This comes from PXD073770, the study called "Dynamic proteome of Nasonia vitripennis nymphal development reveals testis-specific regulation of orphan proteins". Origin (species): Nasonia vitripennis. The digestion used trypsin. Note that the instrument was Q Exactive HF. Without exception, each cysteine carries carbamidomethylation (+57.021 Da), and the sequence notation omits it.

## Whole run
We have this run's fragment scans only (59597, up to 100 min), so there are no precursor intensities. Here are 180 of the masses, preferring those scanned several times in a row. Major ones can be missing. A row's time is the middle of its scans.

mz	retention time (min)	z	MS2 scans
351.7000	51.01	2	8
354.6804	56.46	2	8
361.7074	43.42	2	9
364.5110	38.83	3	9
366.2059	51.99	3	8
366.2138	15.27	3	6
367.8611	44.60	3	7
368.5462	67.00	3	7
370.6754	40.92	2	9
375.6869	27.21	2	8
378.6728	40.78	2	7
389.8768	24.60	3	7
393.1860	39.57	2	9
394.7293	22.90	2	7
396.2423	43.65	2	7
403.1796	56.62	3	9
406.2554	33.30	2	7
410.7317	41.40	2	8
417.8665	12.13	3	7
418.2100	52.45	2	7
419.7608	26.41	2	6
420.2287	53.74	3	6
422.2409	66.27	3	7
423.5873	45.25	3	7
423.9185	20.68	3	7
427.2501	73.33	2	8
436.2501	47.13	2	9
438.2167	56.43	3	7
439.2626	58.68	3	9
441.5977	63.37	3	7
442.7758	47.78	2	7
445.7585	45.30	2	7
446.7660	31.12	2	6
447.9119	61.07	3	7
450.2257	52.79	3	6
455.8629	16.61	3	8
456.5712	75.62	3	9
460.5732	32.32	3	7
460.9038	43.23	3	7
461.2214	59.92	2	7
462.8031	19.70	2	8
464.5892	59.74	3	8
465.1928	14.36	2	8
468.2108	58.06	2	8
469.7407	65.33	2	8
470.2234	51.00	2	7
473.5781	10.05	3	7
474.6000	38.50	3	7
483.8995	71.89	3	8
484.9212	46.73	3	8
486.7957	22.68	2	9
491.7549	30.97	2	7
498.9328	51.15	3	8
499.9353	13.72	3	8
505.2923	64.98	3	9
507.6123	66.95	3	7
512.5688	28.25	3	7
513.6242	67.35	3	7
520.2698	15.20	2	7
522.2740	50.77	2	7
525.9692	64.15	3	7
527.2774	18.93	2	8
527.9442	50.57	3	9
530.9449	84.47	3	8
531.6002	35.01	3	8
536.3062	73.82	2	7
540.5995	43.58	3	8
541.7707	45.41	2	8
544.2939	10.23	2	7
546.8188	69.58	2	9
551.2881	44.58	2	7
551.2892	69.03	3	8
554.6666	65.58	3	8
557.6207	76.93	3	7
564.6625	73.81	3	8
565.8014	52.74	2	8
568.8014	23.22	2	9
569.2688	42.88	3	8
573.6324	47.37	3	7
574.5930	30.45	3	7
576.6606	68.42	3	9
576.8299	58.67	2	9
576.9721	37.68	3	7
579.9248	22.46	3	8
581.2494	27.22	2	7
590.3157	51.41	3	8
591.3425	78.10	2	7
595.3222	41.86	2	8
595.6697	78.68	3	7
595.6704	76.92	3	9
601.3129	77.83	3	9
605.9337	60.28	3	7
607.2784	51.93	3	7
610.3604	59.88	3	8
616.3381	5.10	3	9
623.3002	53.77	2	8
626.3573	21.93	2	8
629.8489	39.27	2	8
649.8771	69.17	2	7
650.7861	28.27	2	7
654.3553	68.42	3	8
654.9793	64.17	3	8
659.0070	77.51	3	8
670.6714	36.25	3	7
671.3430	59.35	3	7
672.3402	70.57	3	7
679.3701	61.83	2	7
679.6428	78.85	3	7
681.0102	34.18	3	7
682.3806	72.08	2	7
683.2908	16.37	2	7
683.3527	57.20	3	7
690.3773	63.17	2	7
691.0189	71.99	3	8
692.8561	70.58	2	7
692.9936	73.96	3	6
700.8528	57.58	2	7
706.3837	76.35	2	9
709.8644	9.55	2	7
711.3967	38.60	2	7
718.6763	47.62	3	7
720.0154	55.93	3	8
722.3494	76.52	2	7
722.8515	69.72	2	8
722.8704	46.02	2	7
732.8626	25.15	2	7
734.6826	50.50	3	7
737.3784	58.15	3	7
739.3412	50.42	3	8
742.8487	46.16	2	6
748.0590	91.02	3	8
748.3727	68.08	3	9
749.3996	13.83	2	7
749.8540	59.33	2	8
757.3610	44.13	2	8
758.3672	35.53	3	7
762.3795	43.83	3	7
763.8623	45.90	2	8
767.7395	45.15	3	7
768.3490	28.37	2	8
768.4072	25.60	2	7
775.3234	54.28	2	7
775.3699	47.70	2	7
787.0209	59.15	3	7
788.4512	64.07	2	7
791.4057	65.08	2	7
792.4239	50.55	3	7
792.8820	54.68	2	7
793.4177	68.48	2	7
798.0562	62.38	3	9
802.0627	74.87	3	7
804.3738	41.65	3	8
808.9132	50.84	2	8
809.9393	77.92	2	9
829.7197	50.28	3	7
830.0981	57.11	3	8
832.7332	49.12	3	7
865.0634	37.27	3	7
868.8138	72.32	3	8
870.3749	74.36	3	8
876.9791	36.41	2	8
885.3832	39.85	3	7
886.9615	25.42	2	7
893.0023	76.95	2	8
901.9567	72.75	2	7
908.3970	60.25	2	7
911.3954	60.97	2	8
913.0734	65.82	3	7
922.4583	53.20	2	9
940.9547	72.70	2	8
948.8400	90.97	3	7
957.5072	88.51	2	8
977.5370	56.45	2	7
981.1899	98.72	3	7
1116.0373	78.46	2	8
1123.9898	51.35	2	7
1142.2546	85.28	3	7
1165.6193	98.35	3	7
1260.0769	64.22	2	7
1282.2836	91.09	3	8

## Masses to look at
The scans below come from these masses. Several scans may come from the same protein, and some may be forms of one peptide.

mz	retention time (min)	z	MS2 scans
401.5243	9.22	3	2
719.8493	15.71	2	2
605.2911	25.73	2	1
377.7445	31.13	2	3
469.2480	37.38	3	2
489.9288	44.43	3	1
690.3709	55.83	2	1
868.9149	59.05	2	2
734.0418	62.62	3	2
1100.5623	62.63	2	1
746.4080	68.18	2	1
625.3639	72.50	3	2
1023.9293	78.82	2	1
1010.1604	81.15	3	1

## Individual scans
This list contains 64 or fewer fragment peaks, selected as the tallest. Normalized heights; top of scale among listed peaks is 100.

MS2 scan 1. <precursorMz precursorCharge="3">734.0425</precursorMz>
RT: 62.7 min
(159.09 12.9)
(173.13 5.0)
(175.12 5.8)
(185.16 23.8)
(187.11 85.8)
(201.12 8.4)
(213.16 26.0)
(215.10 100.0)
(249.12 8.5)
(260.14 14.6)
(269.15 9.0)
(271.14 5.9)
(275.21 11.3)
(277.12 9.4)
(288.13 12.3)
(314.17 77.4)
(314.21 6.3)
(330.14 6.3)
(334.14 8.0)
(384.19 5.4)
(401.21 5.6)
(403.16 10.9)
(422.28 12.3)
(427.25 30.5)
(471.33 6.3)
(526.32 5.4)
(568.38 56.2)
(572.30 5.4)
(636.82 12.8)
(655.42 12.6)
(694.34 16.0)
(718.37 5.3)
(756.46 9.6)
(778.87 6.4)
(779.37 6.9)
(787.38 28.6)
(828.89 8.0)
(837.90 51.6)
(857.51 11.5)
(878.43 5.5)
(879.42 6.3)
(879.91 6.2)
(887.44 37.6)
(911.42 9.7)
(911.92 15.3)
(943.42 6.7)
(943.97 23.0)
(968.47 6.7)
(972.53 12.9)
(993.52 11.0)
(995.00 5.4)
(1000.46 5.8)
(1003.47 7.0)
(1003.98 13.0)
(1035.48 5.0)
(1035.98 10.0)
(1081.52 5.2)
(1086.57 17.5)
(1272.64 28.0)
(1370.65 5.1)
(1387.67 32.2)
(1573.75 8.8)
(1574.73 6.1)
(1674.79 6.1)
Call: DVVLVTWDGENDTTSPPVKK 0.99
Fragment assignments: 275.21 y2 +KK | 471.33 y4 +PV | 568.38 y5 +P | 655.42 y6 +S | 756.46 y7 +T | 857.51 y8 +T | 972.53 y9 +D | 1086.57 y10 +N | 1272.64 y12 +GE | 636.82 y12(2+) | 1387.67 y13 +D | 694.34 y13(2+) | 1573.75 y14 +W | 787.38 y14(2+) | 1674.79 y15 +T | 837.90 y15(2+) | 887.44 y16(2+) +V | 943.97 y17(2+) +L | 993.52 y18(2+) +V | 215.10 b2 +DV | 314.17 b3 +V | 427.25 b4 +L | 526.32 b5 +V | 1370.65 y13-NH3 | 778.87 y14-NH3(2+) | 828.89 y15-H2O(2+) | 878.43 y16-H2O(2+) | 187.11 a2 | 173.13 internal VT-CO | 185.16 internal VL-CO | 201.12 internal VT | 213.16 internal VL | 260.14 internal TW-CO | 288.13 internal TW | 314.21 internal LVT | 403.16 internal TWD | 422.28 internal PPVK | 159.09 Imm-W | 779.37 y14-NH3(2+) 13C

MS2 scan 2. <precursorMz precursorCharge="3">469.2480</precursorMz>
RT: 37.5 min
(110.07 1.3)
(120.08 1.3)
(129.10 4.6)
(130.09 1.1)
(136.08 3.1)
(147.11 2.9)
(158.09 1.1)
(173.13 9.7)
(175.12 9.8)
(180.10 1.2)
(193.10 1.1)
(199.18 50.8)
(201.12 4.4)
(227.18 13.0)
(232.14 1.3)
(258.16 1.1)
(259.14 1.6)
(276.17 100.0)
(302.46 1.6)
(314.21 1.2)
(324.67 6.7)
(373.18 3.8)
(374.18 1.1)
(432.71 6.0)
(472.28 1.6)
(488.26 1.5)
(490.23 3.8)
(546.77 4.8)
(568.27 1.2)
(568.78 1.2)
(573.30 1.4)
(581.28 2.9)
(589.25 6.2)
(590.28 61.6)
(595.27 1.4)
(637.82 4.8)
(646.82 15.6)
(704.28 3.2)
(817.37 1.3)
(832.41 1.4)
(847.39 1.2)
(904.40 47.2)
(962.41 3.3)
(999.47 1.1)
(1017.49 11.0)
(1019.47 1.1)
Call: LLSLDTDRTDTR 0.99
Fragment assignments: 175.12 y1 +R | 276.17 y2 +T | 324.67 y5(2+) +RTD | 432.71 y7(2+) +TD | 490.23 y8(2+) +D | 546.77 y9(2+) +L | 590.28 y10(2+) +S | 646.82 y11(2+) +L | 227.18 b2 +LL | 314.21 b3 +S | 158.09 y1-NH3 | 258.16 y2-H2O | 259.14 y2-NH3 | 373.18 y3-H2O | 847.39 y7-NH3 | 962.41 y8-NH3 | 581.28 y10-H2O(2+) | 637.82 y11-H2O(2+) | 199.18 a2 | 173.13 internal LS-CO | 201.12 internal LS

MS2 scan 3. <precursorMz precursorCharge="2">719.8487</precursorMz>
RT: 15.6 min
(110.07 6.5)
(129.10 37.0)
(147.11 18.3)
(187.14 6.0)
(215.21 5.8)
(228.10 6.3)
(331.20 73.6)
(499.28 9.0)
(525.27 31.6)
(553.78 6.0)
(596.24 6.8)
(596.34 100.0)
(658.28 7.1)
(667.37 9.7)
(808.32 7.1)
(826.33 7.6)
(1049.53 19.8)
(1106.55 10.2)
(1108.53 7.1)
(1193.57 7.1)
Call: GSTSGPGNNAPPAPSK 0.99
Fragment assignments: 147.11 y1 +K | 331.20 y3 +PS | 499.28 y5 +PA | 596.34 y6 +P | 667.37 y7 +A | 1049.53 y11 | 525.27 y11(2+) | 1106.55 y12 +G | 553.78 y12(2+) | 658.28 b8 | 129.10 y1-H2O | 228.10 b3-H2O | 826.33 b10-NH3

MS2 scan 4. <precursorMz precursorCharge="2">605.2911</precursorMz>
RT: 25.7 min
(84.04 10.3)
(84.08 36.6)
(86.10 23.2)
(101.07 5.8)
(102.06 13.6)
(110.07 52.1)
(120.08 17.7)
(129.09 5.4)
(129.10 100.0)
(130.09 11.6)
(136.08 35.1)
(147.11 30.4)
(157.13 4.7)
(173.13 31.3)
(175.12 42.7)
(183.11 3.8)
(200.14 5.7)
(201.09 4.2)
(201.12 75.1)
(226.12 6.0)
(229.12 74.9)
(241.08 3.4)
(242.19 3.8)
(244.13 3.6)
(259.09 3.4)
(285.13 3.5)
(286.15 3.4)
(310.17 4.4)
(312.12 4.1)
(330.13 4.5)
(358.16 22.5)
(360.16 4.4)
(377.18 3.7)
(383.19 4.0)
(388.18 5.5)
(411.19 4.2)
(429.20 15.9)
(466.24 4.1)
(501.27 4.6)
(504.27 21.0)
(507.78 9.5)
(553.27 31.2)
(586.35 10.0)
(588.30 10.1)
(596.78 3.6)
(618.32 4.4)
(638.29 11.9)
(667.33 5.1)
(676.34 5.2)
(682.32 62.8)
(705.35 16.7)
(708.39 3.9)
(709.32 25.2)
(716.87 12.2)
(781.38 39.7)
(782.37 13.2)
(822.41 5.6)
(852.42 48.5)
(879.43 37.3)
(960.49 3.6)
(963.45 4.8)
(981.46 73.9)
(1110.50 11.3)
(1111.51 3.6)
Call: VEEAVESYQR 0.99
Fragment assignments: 175.12 y1 +R | 466.24 y3 +YQ | 553.27 y4 +S | 682.32 y5 +E | 781.38 y6 +V | 852.42 y7 +A | 981.46 y8 +E | 1110.50 y9 +E | 229.12 b2 +VE | 358.16 b3 +E | 429.20 b4 +A | 963.45 y8-H2O | 411.19 b4-H2O | 201.12 a2 | 596.78 parent-NH3(2+) | 201.09 internal EA | 241.08 internal EE-H2O | 259.09 internal EE | 312.12 internal EEA-H2O | 330.13 internal EEA | 84.04 Imm-E-H2O | 101.07 Imm-Q | 102.06 Imm-E | 136.08 Imm-Y

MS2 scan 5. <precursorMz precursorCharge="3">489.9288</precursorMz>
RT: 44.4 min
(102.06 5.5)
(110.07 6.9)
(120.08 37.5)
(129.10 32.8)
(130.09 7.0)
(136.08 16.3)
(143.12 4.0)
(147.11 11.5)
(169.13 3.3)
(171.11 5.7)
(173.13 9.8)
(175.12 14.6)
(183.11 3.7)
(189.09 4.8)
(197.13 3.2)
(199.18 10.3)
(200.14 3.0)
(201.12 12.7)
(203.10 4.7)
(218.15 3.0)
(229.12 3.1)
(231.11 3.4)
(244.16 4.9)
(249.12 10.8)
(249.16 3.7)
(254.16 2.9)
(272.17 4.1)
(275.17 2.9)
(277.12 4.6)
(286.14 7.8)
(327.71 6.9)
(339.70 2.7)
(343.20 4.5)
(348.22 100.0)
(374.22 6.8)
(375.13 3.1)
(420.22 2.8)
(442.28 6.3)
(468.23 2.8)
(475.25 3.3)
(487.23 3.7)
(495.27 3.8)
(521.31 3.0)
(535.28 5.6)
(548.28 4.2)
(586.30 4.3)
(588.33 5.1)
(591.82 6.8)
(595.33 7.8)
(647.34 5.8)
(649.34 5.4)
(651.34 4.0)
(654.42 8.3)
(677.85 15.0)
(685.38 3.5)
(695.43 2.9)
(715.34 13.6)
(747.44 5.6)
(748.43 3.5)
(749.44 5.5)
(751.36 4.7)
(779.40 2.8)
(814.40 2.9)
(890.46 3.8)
Call: LGDLCVDPRPAVR 0.99
Fragment assignments: 175.12 y1 +R | 442.28 y4 +PAV | 695.43 y6 +PR | 348.22 y6(2+) | 535.28 y9(2+) +CVD | 591.82 y10(2+) +L | 649.34 y11(2+) +D | 677.85 y12(2+) +G | 171.11 b2 +LG | 286.14 b3 +D | 339.70 y6-NH3(2+) | 143.12 a2 | 375.13 internal CVD

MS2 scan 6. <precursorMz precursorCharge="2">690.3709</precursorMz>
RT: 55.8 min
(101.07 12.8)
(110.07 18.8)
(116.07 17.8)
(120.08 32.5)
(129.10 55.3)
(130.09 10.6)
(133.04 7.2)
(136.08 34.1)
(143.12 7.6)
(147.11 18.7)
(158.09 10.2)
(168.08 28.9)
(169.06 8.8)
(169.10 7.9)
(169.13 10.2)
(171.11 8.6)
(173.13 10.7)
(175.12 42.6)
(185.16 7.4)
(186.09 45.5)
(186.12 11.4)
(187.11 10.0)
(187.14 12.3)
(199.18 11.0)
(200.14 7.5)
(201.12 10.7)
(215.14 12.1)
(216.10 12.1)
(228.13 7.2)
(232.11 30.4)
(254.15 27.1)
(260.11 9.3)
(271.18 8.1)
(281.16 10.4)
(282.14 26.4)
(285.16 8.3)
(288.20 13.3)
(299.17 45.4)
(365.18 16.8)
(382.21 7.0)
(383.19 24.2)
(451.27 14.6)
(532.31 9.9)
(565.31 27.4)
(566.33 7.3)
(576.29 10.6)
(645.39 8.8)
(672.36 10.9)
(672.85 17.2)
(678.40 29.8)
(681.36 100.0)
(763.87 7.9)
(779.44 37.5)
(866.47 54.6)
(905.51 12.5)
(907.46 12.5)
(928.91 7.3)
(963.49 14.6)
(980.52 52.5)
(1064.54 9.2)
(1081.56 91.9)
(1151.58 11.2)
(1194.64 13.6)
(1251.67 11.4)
Call: QGITNSTLNYLR 0.99
Fragment assignments: 175.12 y1 +R | 288.20 y2 +L | 451.27 y3 +Y | 565.31 y4 +N | 678.40 y5 +L | 779.44 y6 +T | 866.47 y7 +S | 980.52 y8 +N | 1081.56 y9 +T | 1194.64 y10 +I | 1251.67 y11 +G | 186.09 b2 +QG | 299.17 b3 +I | 963.49 y8-NH3 | 1064.54 y9-NH3 | 168.08 b2-H2O | 169.06 b2-NH3 | 281.16 b3-H2O | 282.14 b3-NH3 | 382.21 b4-H2O | 383.19 b4-NH3 | 101.07 a1 | 158.09 a2 | 271.18 a3 | 681.36 parent-H2O(2+) | 143.12 internal GI-CO | 171.11 internal GI | 187.14 internal IT-CO | 200.14 internal LN-CO | 215.14 internal IT | 216.10 internal TN | 228.13 internal LN | 136.08 Imm-Y

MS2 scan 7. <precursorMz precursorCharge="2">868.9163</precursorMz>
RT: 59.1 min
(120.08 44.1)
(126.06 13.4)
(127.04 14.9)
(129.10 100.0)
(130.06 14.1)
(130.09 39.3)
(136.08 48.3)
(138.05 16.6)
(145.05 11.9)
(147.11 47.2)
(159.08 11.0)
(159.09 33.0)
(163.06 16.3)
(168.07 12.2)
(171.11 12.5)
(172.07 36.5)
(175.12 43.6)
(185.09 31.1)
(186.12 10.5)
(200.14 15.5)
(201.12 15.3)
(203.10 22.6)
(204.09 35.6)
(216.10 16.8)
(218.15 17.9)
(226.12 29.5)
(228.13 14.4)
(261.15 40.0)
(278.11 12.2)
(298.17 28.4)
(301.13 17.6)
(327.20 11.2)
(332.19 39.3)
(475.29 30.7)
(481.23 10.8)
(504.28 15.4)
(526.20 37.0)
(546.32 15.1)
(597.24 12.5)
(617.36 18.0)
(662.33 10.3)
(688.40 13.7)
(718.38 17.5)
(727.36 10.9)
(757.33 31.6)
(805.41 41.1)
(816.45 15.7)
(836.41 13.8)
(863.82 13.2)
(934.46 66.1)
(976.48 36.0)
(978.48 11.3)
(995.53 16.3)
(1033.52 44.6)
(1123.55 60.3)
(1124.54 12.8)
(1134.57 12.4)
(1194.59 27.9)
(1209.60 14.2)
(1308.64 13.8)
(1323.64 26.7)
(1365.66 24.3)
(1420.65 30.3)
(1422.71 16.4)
Call: WGGAGNAFCQAATLNAK 0.99
Fragment assignments: 147.11 y1 +K | 218.15 y2 +A | 332.19 y3 +N | 546.32 y5 +TL | 617.36 y6 +A | 688.40 y7 +A | 816.45 y8 +Q | 976.48 y9 +C | 1123.55 y10 +F | 1194.59 y11 +A | 1308.64 y12 +N | 1365.66 y13 +G | 301.13 b3 +WGG | 129.10 y1-H2O | 130.09 y1-NH3 | 200.14 y2-H2O | 201.12 y2-NH3 | 526.20 b6-NH3 | 597.24 b7-NH3 | 120.08 Imm-F | 159.09 Imm-W

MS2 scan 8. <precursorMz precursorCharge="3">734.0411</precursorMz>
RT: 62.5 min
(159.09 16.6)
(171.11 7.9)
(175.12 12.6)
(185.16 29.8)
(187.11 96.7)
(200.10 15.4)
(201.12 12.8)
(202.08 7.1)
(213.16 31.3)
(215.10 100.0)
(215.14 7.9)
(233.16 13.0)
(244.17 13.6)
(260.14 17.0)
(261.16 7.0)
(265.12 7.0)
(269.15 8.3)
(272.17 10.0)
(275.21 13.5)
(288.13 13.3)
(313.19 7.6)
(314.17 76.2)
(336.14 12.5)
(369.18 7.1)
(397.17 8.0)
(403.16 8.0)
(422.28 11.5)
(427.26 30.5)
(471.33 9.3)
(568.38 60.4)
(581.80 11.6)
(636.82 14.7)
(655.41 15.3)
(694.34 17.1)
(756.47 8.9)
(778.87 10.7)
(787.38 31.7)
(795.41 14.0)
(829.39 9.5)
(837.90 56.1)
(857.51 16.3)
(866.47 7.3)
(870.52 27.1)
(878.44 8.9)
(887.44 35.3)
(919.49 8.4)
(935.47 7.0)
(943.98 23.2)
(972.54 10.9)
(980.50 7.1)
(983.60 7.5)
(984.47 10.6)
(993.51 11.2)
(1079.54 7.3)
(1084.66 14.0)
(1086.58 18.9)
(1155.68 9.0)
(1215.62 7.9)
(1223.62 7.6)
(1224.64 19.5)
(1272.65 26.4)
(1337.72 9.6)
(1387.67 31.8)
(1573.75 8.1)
Same precursor as scan 1 and at about the same time. Shared peaks include scan 1's y13, y13(2+), y14, y14(2+), y15(2+), y16(2+), y17(2+) and y18(2+).
Call: DVVLVTWDGENDTTSPPVKK 0.99
Fragment assignments: 275.21 y2 +KK | 471.33 y4 +PV | 568.38 y5 +P | 655.41 y6 +S | 857.51 y8 +TT | 972.54 y9 +D | 1086.58 y10 +N | 1215.62 y11 +E | 1272.65 y12 +G | 636.82 y12(2+) | 1387.67 y13 +D | 694.34 y13(2+) | 1573.75 y14 +W | 787.38 y14(2+) | 837.90 y15(2+) +T | 887.44 y16(2+) +V | 943.98 y17(2+) +L | 993.51 y18(2+) +V | 215.10 b2 +DV | 314.17 b3 +V | 427.26 b4 +L | 778.87 y14-NH3(2+) | 829.39 y15-NH3(2+) | 935.47 y17-NH3(2+) | 187.11 a2 | 185.16 internal VL-CO | 201.12 internal VT | 213.16 internal VL | 260.14 internal TW-CO | 288.13 internal TW | 403.16 internal TWD | 422.28 internal PPVK | 159.09 Imm-W

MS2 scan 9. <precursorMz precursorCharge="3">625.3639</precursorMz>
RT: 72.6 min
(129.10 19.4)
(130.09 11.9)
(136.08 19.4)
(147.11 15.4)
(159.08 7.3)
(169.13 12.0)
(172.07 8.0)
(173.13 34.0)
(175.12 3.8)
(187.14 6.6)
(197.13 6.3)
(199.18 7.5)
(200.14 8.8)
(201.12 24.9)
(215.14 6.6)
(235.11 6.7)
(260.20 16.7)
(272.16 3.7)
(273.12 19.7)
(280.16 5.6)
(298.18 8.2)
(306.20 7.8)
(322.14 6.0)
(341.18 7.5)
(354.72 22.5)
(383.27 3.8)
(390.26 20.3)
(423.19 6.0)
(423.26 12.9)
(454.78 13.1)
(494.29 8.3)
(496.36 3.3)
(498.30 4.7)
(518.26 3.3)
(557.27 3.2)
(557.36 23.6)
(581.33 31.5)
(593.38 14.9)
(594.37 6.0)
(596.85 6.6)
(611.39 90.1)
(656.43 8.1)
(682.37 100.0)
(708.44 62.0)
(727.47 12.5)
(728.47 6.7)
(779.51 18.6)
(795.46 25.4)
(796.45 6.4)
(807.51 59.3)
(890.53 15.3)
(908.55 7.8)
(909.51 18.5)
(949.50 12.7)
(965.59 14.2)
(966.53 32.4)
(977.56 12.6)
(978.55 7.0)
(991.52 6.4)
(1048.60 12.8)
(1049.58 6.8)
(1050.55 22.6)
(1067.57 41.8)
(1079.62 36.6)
Call: ILRLDPVTGNITSAYLK 0.99
Fragment assignments: 147.11 y1 +K | 260.20 y2 +L | 423.26 y3 +Y | 494.29 y4 +A | 581.33 y5 +S | 682.37 y6 +T | 795.46 y7 +I | 909.51 y8 +N | 966.53 y9 +G | 1067.57 y10 +T | 383.27 b3 +ILR | 496.36 b4 +L | 611.39 b5 +D | 306.20 b5(2+) | 708.44 b6 +P | 354.72 b6(2+) | 807.51 b7 +V | 908.55 b8 +T | 454.78 b8(2+) | 965.59 b9 +G | 1079.62 b10 +N | 596.85 b11(2+) +I | 129.10 y1-H2O | 130.09 y1-NH3 | 949.50 y9-NH3 | 1050.55 y10-NH3 | 593.38 b5-H2O | 890.53 b8-H2O | 199.18 a2 | 779.51 a7 | 159.08 internal TG | 169.13 internal PV-CO | 172.07 internal GN | 187.14 internal IT-CO | 197.13 internal PV | 215.14 internal IT | 235.11 internal AY | 273.12 internal TGN | 280.16 internal PVT-H2O | 298.18 internal PVT | 322.14 internal SAY | 423.19 internal TSAY | 498.30 internal LRLD | 136.08 Imm-Y
Probable co-eluting peptide: SLASYAVPSILK, 2+, precursor 624.86. Ions: 201.12 b2 | 272.16 b3 | 557.36 y5 | 656.43 y6 | 727.47 y7 | 977.56 y9 | 1048.60 y10

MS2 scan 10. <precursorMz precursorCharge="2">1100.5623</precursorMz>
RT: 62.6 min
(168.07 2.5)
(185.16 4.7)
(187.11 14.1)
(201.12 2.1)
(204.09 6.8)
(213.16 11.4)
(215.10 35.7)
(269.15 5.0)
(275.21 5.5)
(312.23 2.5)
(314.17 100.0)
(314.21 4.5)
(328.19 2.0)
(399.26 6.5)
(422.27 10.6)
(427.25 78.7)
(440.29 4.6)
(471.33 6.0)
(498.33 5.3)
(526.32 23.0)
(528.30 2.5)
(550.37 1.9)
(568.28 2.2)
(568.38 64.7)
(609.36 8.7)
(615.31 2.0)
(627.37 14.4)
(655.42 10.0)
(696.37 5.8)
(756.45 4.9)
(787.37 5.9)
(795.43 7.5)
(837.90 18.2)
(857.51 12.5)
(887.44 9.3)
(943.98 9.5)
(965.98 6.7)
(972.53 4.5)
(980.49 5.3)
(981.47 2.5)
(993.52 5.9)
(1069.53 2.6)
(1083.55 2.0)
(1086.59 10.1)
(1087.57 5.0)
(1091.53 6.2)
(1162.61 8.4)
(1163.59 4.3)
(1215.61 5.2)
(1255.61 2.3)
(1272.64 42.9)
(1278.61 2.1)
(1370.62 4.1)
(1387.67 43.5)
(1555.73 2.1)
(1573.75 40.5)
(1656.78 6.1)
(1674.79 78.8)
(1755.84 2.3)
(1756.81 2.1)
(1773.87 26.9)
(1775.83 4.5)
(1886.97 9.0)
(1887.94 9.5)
Same neutral mass as scan 1, in a different charge state and at about the same time. The peaks in common include scan 1's y13, y14, y14(2+), y15, y15(2+), y16(2+), y17(2+) and y18(2+).
Call: DVVLVTWDGENDTTSPPVKK 0.99
Fragment assignments: 275.21 y2 +KK | 471.33 y4 +PV | 568.38 y5 +P | 655.42 y6 +S | 857.51 y8 +TT | 972.53 y9 +D | 1086.59 y10 +N | 1215.61 y11 +E | 1272.64 y12 +G | 1387.67 y13 +D | 1573.75 y14 +W | 787.37 y14(2+) | 1674.79 y15 +T | 837.90 y15(2+) | 1773.87 y16 +V | 887.44 y16(2+) | 943.98 y17(2+) +L | 993.52 y18(2+) +V | 215.10 b2 +DV | 314.17 b3 +V | 427.25 b4 +L | 526.32 b5 +V | 627.37 b6 +T | 1255.61 y12-NH3 | 1555.73 y14-H2O | 1656.78 y15-H2O | 1755.84 y16-H2O | 609.36 b6-H2O | 795.43 b7-H2O | 187.11 a2 | 399.26 a4 | 498.33 a5 | 185.16 internal VL-CO | 201.12 internal VT | 213.16 internal VL | 312.23 internal VVL | 314.21 internal LVT | 422.27 internal PPVK

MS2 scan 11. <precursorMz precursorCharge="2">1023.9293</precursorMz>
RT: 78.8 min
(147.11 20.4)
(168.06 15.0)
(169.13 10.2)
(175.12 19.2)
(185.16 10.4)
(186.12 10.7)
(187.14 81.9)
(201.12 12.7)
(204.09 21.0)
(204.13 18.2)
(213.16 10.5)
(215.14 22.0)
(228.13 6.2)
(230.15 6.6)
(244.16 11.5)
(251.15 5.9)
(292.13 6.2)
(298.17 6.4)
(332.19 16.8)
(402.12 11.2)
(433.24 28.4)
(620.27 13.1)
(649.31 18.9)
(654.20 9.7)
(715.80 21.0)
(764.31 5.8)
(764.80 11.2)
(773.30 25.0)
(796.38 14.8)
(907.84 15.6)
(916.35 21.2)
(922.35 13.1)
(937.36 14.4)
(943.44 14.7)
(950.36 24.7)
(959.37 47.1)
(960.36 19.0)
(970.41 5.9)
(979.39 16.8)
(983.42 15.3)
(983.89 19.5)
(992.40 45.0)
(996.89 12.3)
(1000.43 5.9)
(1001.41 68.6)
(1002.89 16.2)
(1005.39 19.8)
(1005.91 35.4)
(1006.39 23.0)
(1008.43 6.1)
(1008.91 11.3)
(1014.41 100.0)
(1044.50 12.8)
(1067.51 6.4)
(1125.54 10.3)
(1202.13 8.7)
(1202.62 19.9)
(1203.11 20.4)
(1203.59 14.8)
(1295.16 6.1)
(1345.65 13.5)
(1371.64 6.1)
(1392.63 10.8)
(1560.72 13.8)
Call: no reliable match

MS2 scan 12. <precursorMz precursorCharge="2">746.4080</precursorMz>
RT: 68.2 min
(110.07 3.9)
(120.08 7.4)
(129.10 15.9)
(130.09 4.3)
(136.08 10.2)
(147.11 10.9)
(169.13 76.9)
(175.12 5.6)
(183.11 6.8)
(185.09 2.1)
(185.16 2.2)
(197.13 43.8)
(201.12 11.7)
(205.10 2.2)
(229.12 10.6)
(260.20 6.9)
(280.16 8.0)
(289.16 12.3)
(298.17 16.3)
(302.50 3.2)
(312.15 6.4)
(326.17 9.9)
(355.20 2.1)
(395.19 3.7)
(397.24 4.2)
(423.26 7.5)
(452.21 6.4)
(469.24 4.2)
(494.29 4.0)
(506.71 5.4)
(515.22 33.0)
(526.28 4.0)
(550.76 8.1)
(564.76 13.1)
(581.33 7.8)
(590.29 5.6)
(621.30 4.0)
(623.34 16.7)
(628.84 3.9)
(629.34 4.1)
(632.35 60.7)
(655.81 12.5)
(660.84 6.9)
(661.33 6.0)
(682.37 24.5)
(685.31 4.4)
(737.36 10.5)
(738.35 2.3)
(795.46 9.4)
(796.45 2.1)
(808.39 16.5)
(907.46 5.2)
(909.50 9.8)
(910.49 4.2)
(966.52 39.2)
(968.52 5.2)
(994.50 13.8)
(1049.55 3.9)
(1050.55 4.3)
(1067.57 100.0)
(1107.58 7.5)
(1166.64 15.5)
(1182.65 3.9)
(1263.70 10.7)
Compared with scan 9, the neutral mass is about 382.27 Da lighter. The peaks in common include scan 9's y3, y4, y5, y6, y7, y8, y9 and y10. Shifted by that mass: that scan's b5 to 229.12 (b2 here), b6 to 326.17 (b3 here).
Call: LDPVTGNITSAYLK 0.99
Fragment assignments: 147.11 y1 +K | 260.20 y2 +L | 423.26 y3 +Y | 494.29 y4 +A | 581.33 y5 +S | 682.37 y6 +T | 795.46 y7 +I | 909.50 y8 +N | 966.52 y9 +G | 1067.57 y10 +T | 1166.64 y11 +V | 1263.70 y12 +P | 632.35 y12(2+) | 229.12 b2 +LD | 326.17 b3 +P | 129.10 y1-H2O | 130.09 y1-NH3 | 1049.55 y10-H2O | 1050.55 y10-NH3 | 623.34 y12-H2O(2+) | 201.12 a2 | 298.17 a3 | 169.13 internal PV-CO | 197.13 internal PV | 312.15 internal DPV | 355.20 internal PVTG | 469.24 internal PVTGN | 136.08 Imm-Y
Probable co-eluting peptide: RFEDHTQDVLSVAFSVDNR, 3+, precursor 745.70. Ions: 175.12 y1 | 289.16 y2 | 590.29 y5 | 685.31 b5 | 737.36 y6 | 808.39 y7 | 907.46 y8 | 994.50 y9 | 1107.58 y10

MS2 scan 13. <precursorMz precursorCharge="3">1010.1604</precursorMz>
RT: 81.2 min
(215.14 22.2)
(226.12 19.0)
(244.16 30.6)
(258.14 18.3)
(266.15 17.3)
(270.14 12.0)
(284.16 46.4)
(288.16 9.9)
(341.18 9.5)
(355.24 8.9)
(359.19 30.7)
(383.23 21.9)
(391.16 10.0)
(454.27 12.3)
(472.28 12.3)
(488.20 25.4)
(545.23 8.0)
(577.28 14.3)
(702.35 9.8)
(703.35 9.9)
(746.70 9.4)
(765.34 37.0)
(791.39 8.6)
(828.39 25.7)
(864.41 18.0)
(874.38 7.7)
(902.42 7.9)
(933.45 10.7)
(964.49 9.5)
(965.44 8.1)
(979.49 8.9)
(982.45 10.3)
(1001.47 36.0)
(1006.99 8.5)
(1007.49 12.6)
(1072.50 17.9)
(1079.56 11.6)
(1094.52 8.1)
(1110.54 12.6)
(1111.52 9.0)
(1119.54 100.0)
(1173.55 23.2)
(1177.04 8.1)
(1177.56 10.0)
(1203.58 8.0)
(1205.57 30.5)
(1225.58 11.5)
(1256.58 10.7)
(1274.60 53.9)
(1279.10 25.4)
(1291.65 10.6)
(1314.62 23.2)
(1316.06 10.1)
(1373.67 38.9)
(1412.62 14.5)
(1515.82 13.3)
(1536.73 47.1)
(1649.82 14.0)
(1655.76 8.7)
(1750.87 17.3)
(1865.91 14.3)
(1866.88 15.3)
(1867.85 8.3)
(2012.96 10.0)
Call: ITSVAFGDPQFDTLYVTTAHVGMTAEEK 0.99
Fragment assignments: 577.28 y5 | 765.34 y7 +GM | 864.41 y8 +V | 1001.47 y9 +H | 1072.50 y10 +A | 1173.55 y11 +T | 1274.60 y12 +T | 1373.67 y13 +V | 1536.73 y14 +Y | 1649.82 y15 +L | 1750.87 y16 +T | 1865.91 y17 +D | 933.45 y17(2+) | 2012.96 y18 +F | 1006.99 y18(2+) | 1119.54 y20(2+) +PQ | 1177.04 y21(2+) +D | 1205.57 y22(2+) +G | 1279.10 y23(2+) +F | 1314.62 y24(2+) +A | 215.14 b2 +IT | 472.28 b5 +SVA | 791.39 b8 +FGD | 258.14 y2-H2O | 1256.58 y12-H2O | 1110.54 y20-H2O(2+) | 284.16 b3-H2O | 383.23 b4-H2O | 454.27 b5-H2O | 226.12 internal PQ | 270.14 internal TSV-H2O | 288.16 internal TSV | 359.19 internal TSVA | 702.35 internal PQFDTL | 1007.49 y18(2+) 13C

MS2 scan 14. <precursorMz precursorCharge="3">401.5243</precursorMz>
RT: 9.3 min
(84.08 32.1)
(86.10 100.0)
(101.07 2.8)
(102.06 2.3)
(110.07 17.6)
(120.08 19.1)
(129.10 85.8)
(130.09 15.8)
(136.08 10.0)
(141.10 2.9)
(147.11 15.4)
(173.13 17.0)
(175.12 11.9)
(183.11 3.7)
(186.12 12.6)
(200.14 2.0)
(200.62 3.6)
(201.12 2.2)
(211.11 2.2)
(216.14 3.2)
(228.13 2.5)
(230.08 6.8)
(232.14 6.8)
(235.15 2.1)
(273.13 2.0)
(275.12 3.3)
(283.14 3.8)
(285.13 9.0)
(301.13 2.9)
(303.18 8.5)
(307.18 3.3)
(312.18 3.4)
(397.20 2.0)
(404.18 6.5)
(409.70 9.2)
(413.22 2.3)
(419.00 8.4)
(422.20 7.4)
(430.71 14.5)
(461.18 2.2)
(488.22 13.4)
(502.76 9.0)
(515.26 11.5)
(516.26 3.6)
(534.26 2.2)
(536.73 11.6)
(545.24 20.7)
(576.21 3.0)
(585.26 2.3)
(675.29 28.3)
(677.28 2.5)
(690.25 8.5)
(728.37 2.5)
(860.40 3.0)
Call: INDGKCDPAGR 0.99
Fragment assignments: 175.12 y1 +R | 232.14 y2 +G | 303.18 y3 +A | 200.62 y4(2+) +P | 515.26 y5 +D | 675.29 y6 +C | 860.40 y8 +GK | 430.71 y8(2+) | 488.22 y9(2+) +D | 545.24 y10(2+) +N | 228.13 b2 +IN | 422.20 y8-NH3(2+) | 536.73 y10-NH3(2+) | 211.11 b2-NH3 | 200.14 a2 | 186.12 internal GK | 230.08 internal ND | 461.18 internal DGKC | 84.08 Imm-K-NH3 | 86.10 Imm-L/I

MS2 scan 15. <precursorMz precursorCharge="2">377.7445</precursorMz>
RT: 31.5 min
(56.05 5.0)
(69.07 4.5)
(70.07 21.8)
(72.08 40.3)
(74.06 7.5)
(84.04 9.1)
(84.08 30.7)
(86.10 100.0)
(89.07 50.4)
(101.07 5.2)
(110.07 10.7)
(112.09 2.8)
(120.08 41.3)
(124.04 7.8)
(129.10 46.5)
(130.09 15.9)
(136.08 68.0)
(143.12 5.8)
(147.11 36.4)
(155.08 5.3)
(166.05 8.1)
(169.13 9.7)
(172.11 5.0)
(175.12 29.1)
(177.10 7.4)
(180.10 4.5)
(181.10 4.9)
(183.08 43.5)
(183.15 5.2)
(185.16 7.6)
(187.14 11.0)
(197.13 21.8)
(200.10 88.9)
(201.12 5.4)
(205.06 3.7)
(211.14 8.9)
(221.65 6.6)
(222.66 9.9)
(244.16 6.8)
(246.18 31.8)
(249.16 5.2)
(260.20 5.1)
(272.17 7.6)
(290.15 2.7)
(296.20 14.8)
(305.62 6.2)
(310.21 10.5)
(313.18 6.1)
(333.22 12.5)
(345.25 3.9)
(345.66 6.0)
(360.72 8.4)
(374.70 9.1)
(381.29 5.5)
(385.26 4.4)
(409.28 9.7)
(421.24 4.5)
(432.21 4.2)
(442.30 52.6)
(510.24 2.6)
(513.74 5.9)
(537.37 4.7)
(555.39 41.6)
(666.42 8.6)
Call: AQLPVVK 0.99
Fragment assignments: 147.11 y1 +K | 246.18 y2 +V | 345.25 y3 +V | 442.30 y4 +P | 221.65 y4(2+) | 555.39 y5 +L | 200.10 b2 +AQ | 313.18 b3 +L | 129.10 y1-H2O | 130.09 y1-NH3 | 666.42 y6-NH3 | 183.08 b2-NH3 | 172.11 a2 | 169.13 internal PV-CO | 183.15 internal LP-CO | 197.13 internal PV | 211.14 internal LP | 296.20 internal PVV | 310.21 internal LPV | 409.28 internal LPVV | 70.07 Imm-P | 72.08 Imm-V | 84.04 Imm-Q-NH3 | 84.08 Imm-K-NH3 | 86.10 Imm-L/I | 101.07 Imm-Q

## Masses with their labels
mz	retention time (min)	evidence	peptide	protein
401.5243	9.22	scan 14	INDGKCDPAGR	Regucalcin (A0A7M7R298)
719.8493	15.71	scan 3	GSTSGPGNNAPPAPSK	LIM interaction domain-containing protein (A0A7M7G138)
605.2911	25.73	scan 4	VEEAVESYQR	Soluble NSF attachment protein (A0A7M7QDW3)
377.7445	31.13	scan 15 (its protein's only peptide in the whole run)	AQLPVVK	Mesoderm induction early response protein 1 (A0A7M7IWW1) (rests on one peptide)
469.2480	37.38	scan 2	LLSLDTDRTDTR	Regucalcin (A0A7M7R298)
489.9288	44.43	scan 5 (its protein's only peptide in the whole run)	LGDLCVDPRPAVR	Protein MON2 homolog (A0A7M7G5R5) (rests on one peptide)
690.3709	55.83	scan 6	QGITNSTLNYLR	LIM interaction domain-containing protein (A0A7M7G138)
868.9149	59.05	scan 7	WGGAGNAFCQAATLNAK	Soluble NSF attachment protein (A0A7M7QDW3)
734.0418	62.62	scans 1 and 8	DVVLVTWDGENDTTSPPVKK	Regucalcin (A0A7M7R298)
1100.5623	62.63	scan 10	DVVLVTWDGENDTTSPPVKK	Regucalcin (A0A7M7R298)
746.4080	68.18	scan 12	LDPVTGNITSAYLK	Regucalcin (A0A7M7R298)
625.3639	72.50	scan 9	ILRLDPVTGNITSAYLK	Regucalcin (A0A7M7R298)
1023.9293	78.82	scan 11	unlabelled	-
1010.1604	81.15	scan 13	ITSVAFGDPQFDTLYVTTAHVGMTAEEK	Regucalcin (A0A7M7R298)

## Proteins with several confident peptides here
- Scans 1, 2, 8, 9, 10, 12, 13 and 14: 6 peptides of Regucalcin (100113493, A0A7M7R298). These scans cover residues 37-53, 77-119 and 253-280 of its 309 residues.
- Scans 3 and 6: 2 peptides of LIM interaction domain-containing protein (A0A7M7G138). These scans cover residues 458-469 and 527-542 of its 669 residues.
- Scans 4 and 7: 2 peptides of Soluble NSF attachment protein (A0A7M7QDW3). These scans cover residues 35-44 and 55-71 of its 291 residues.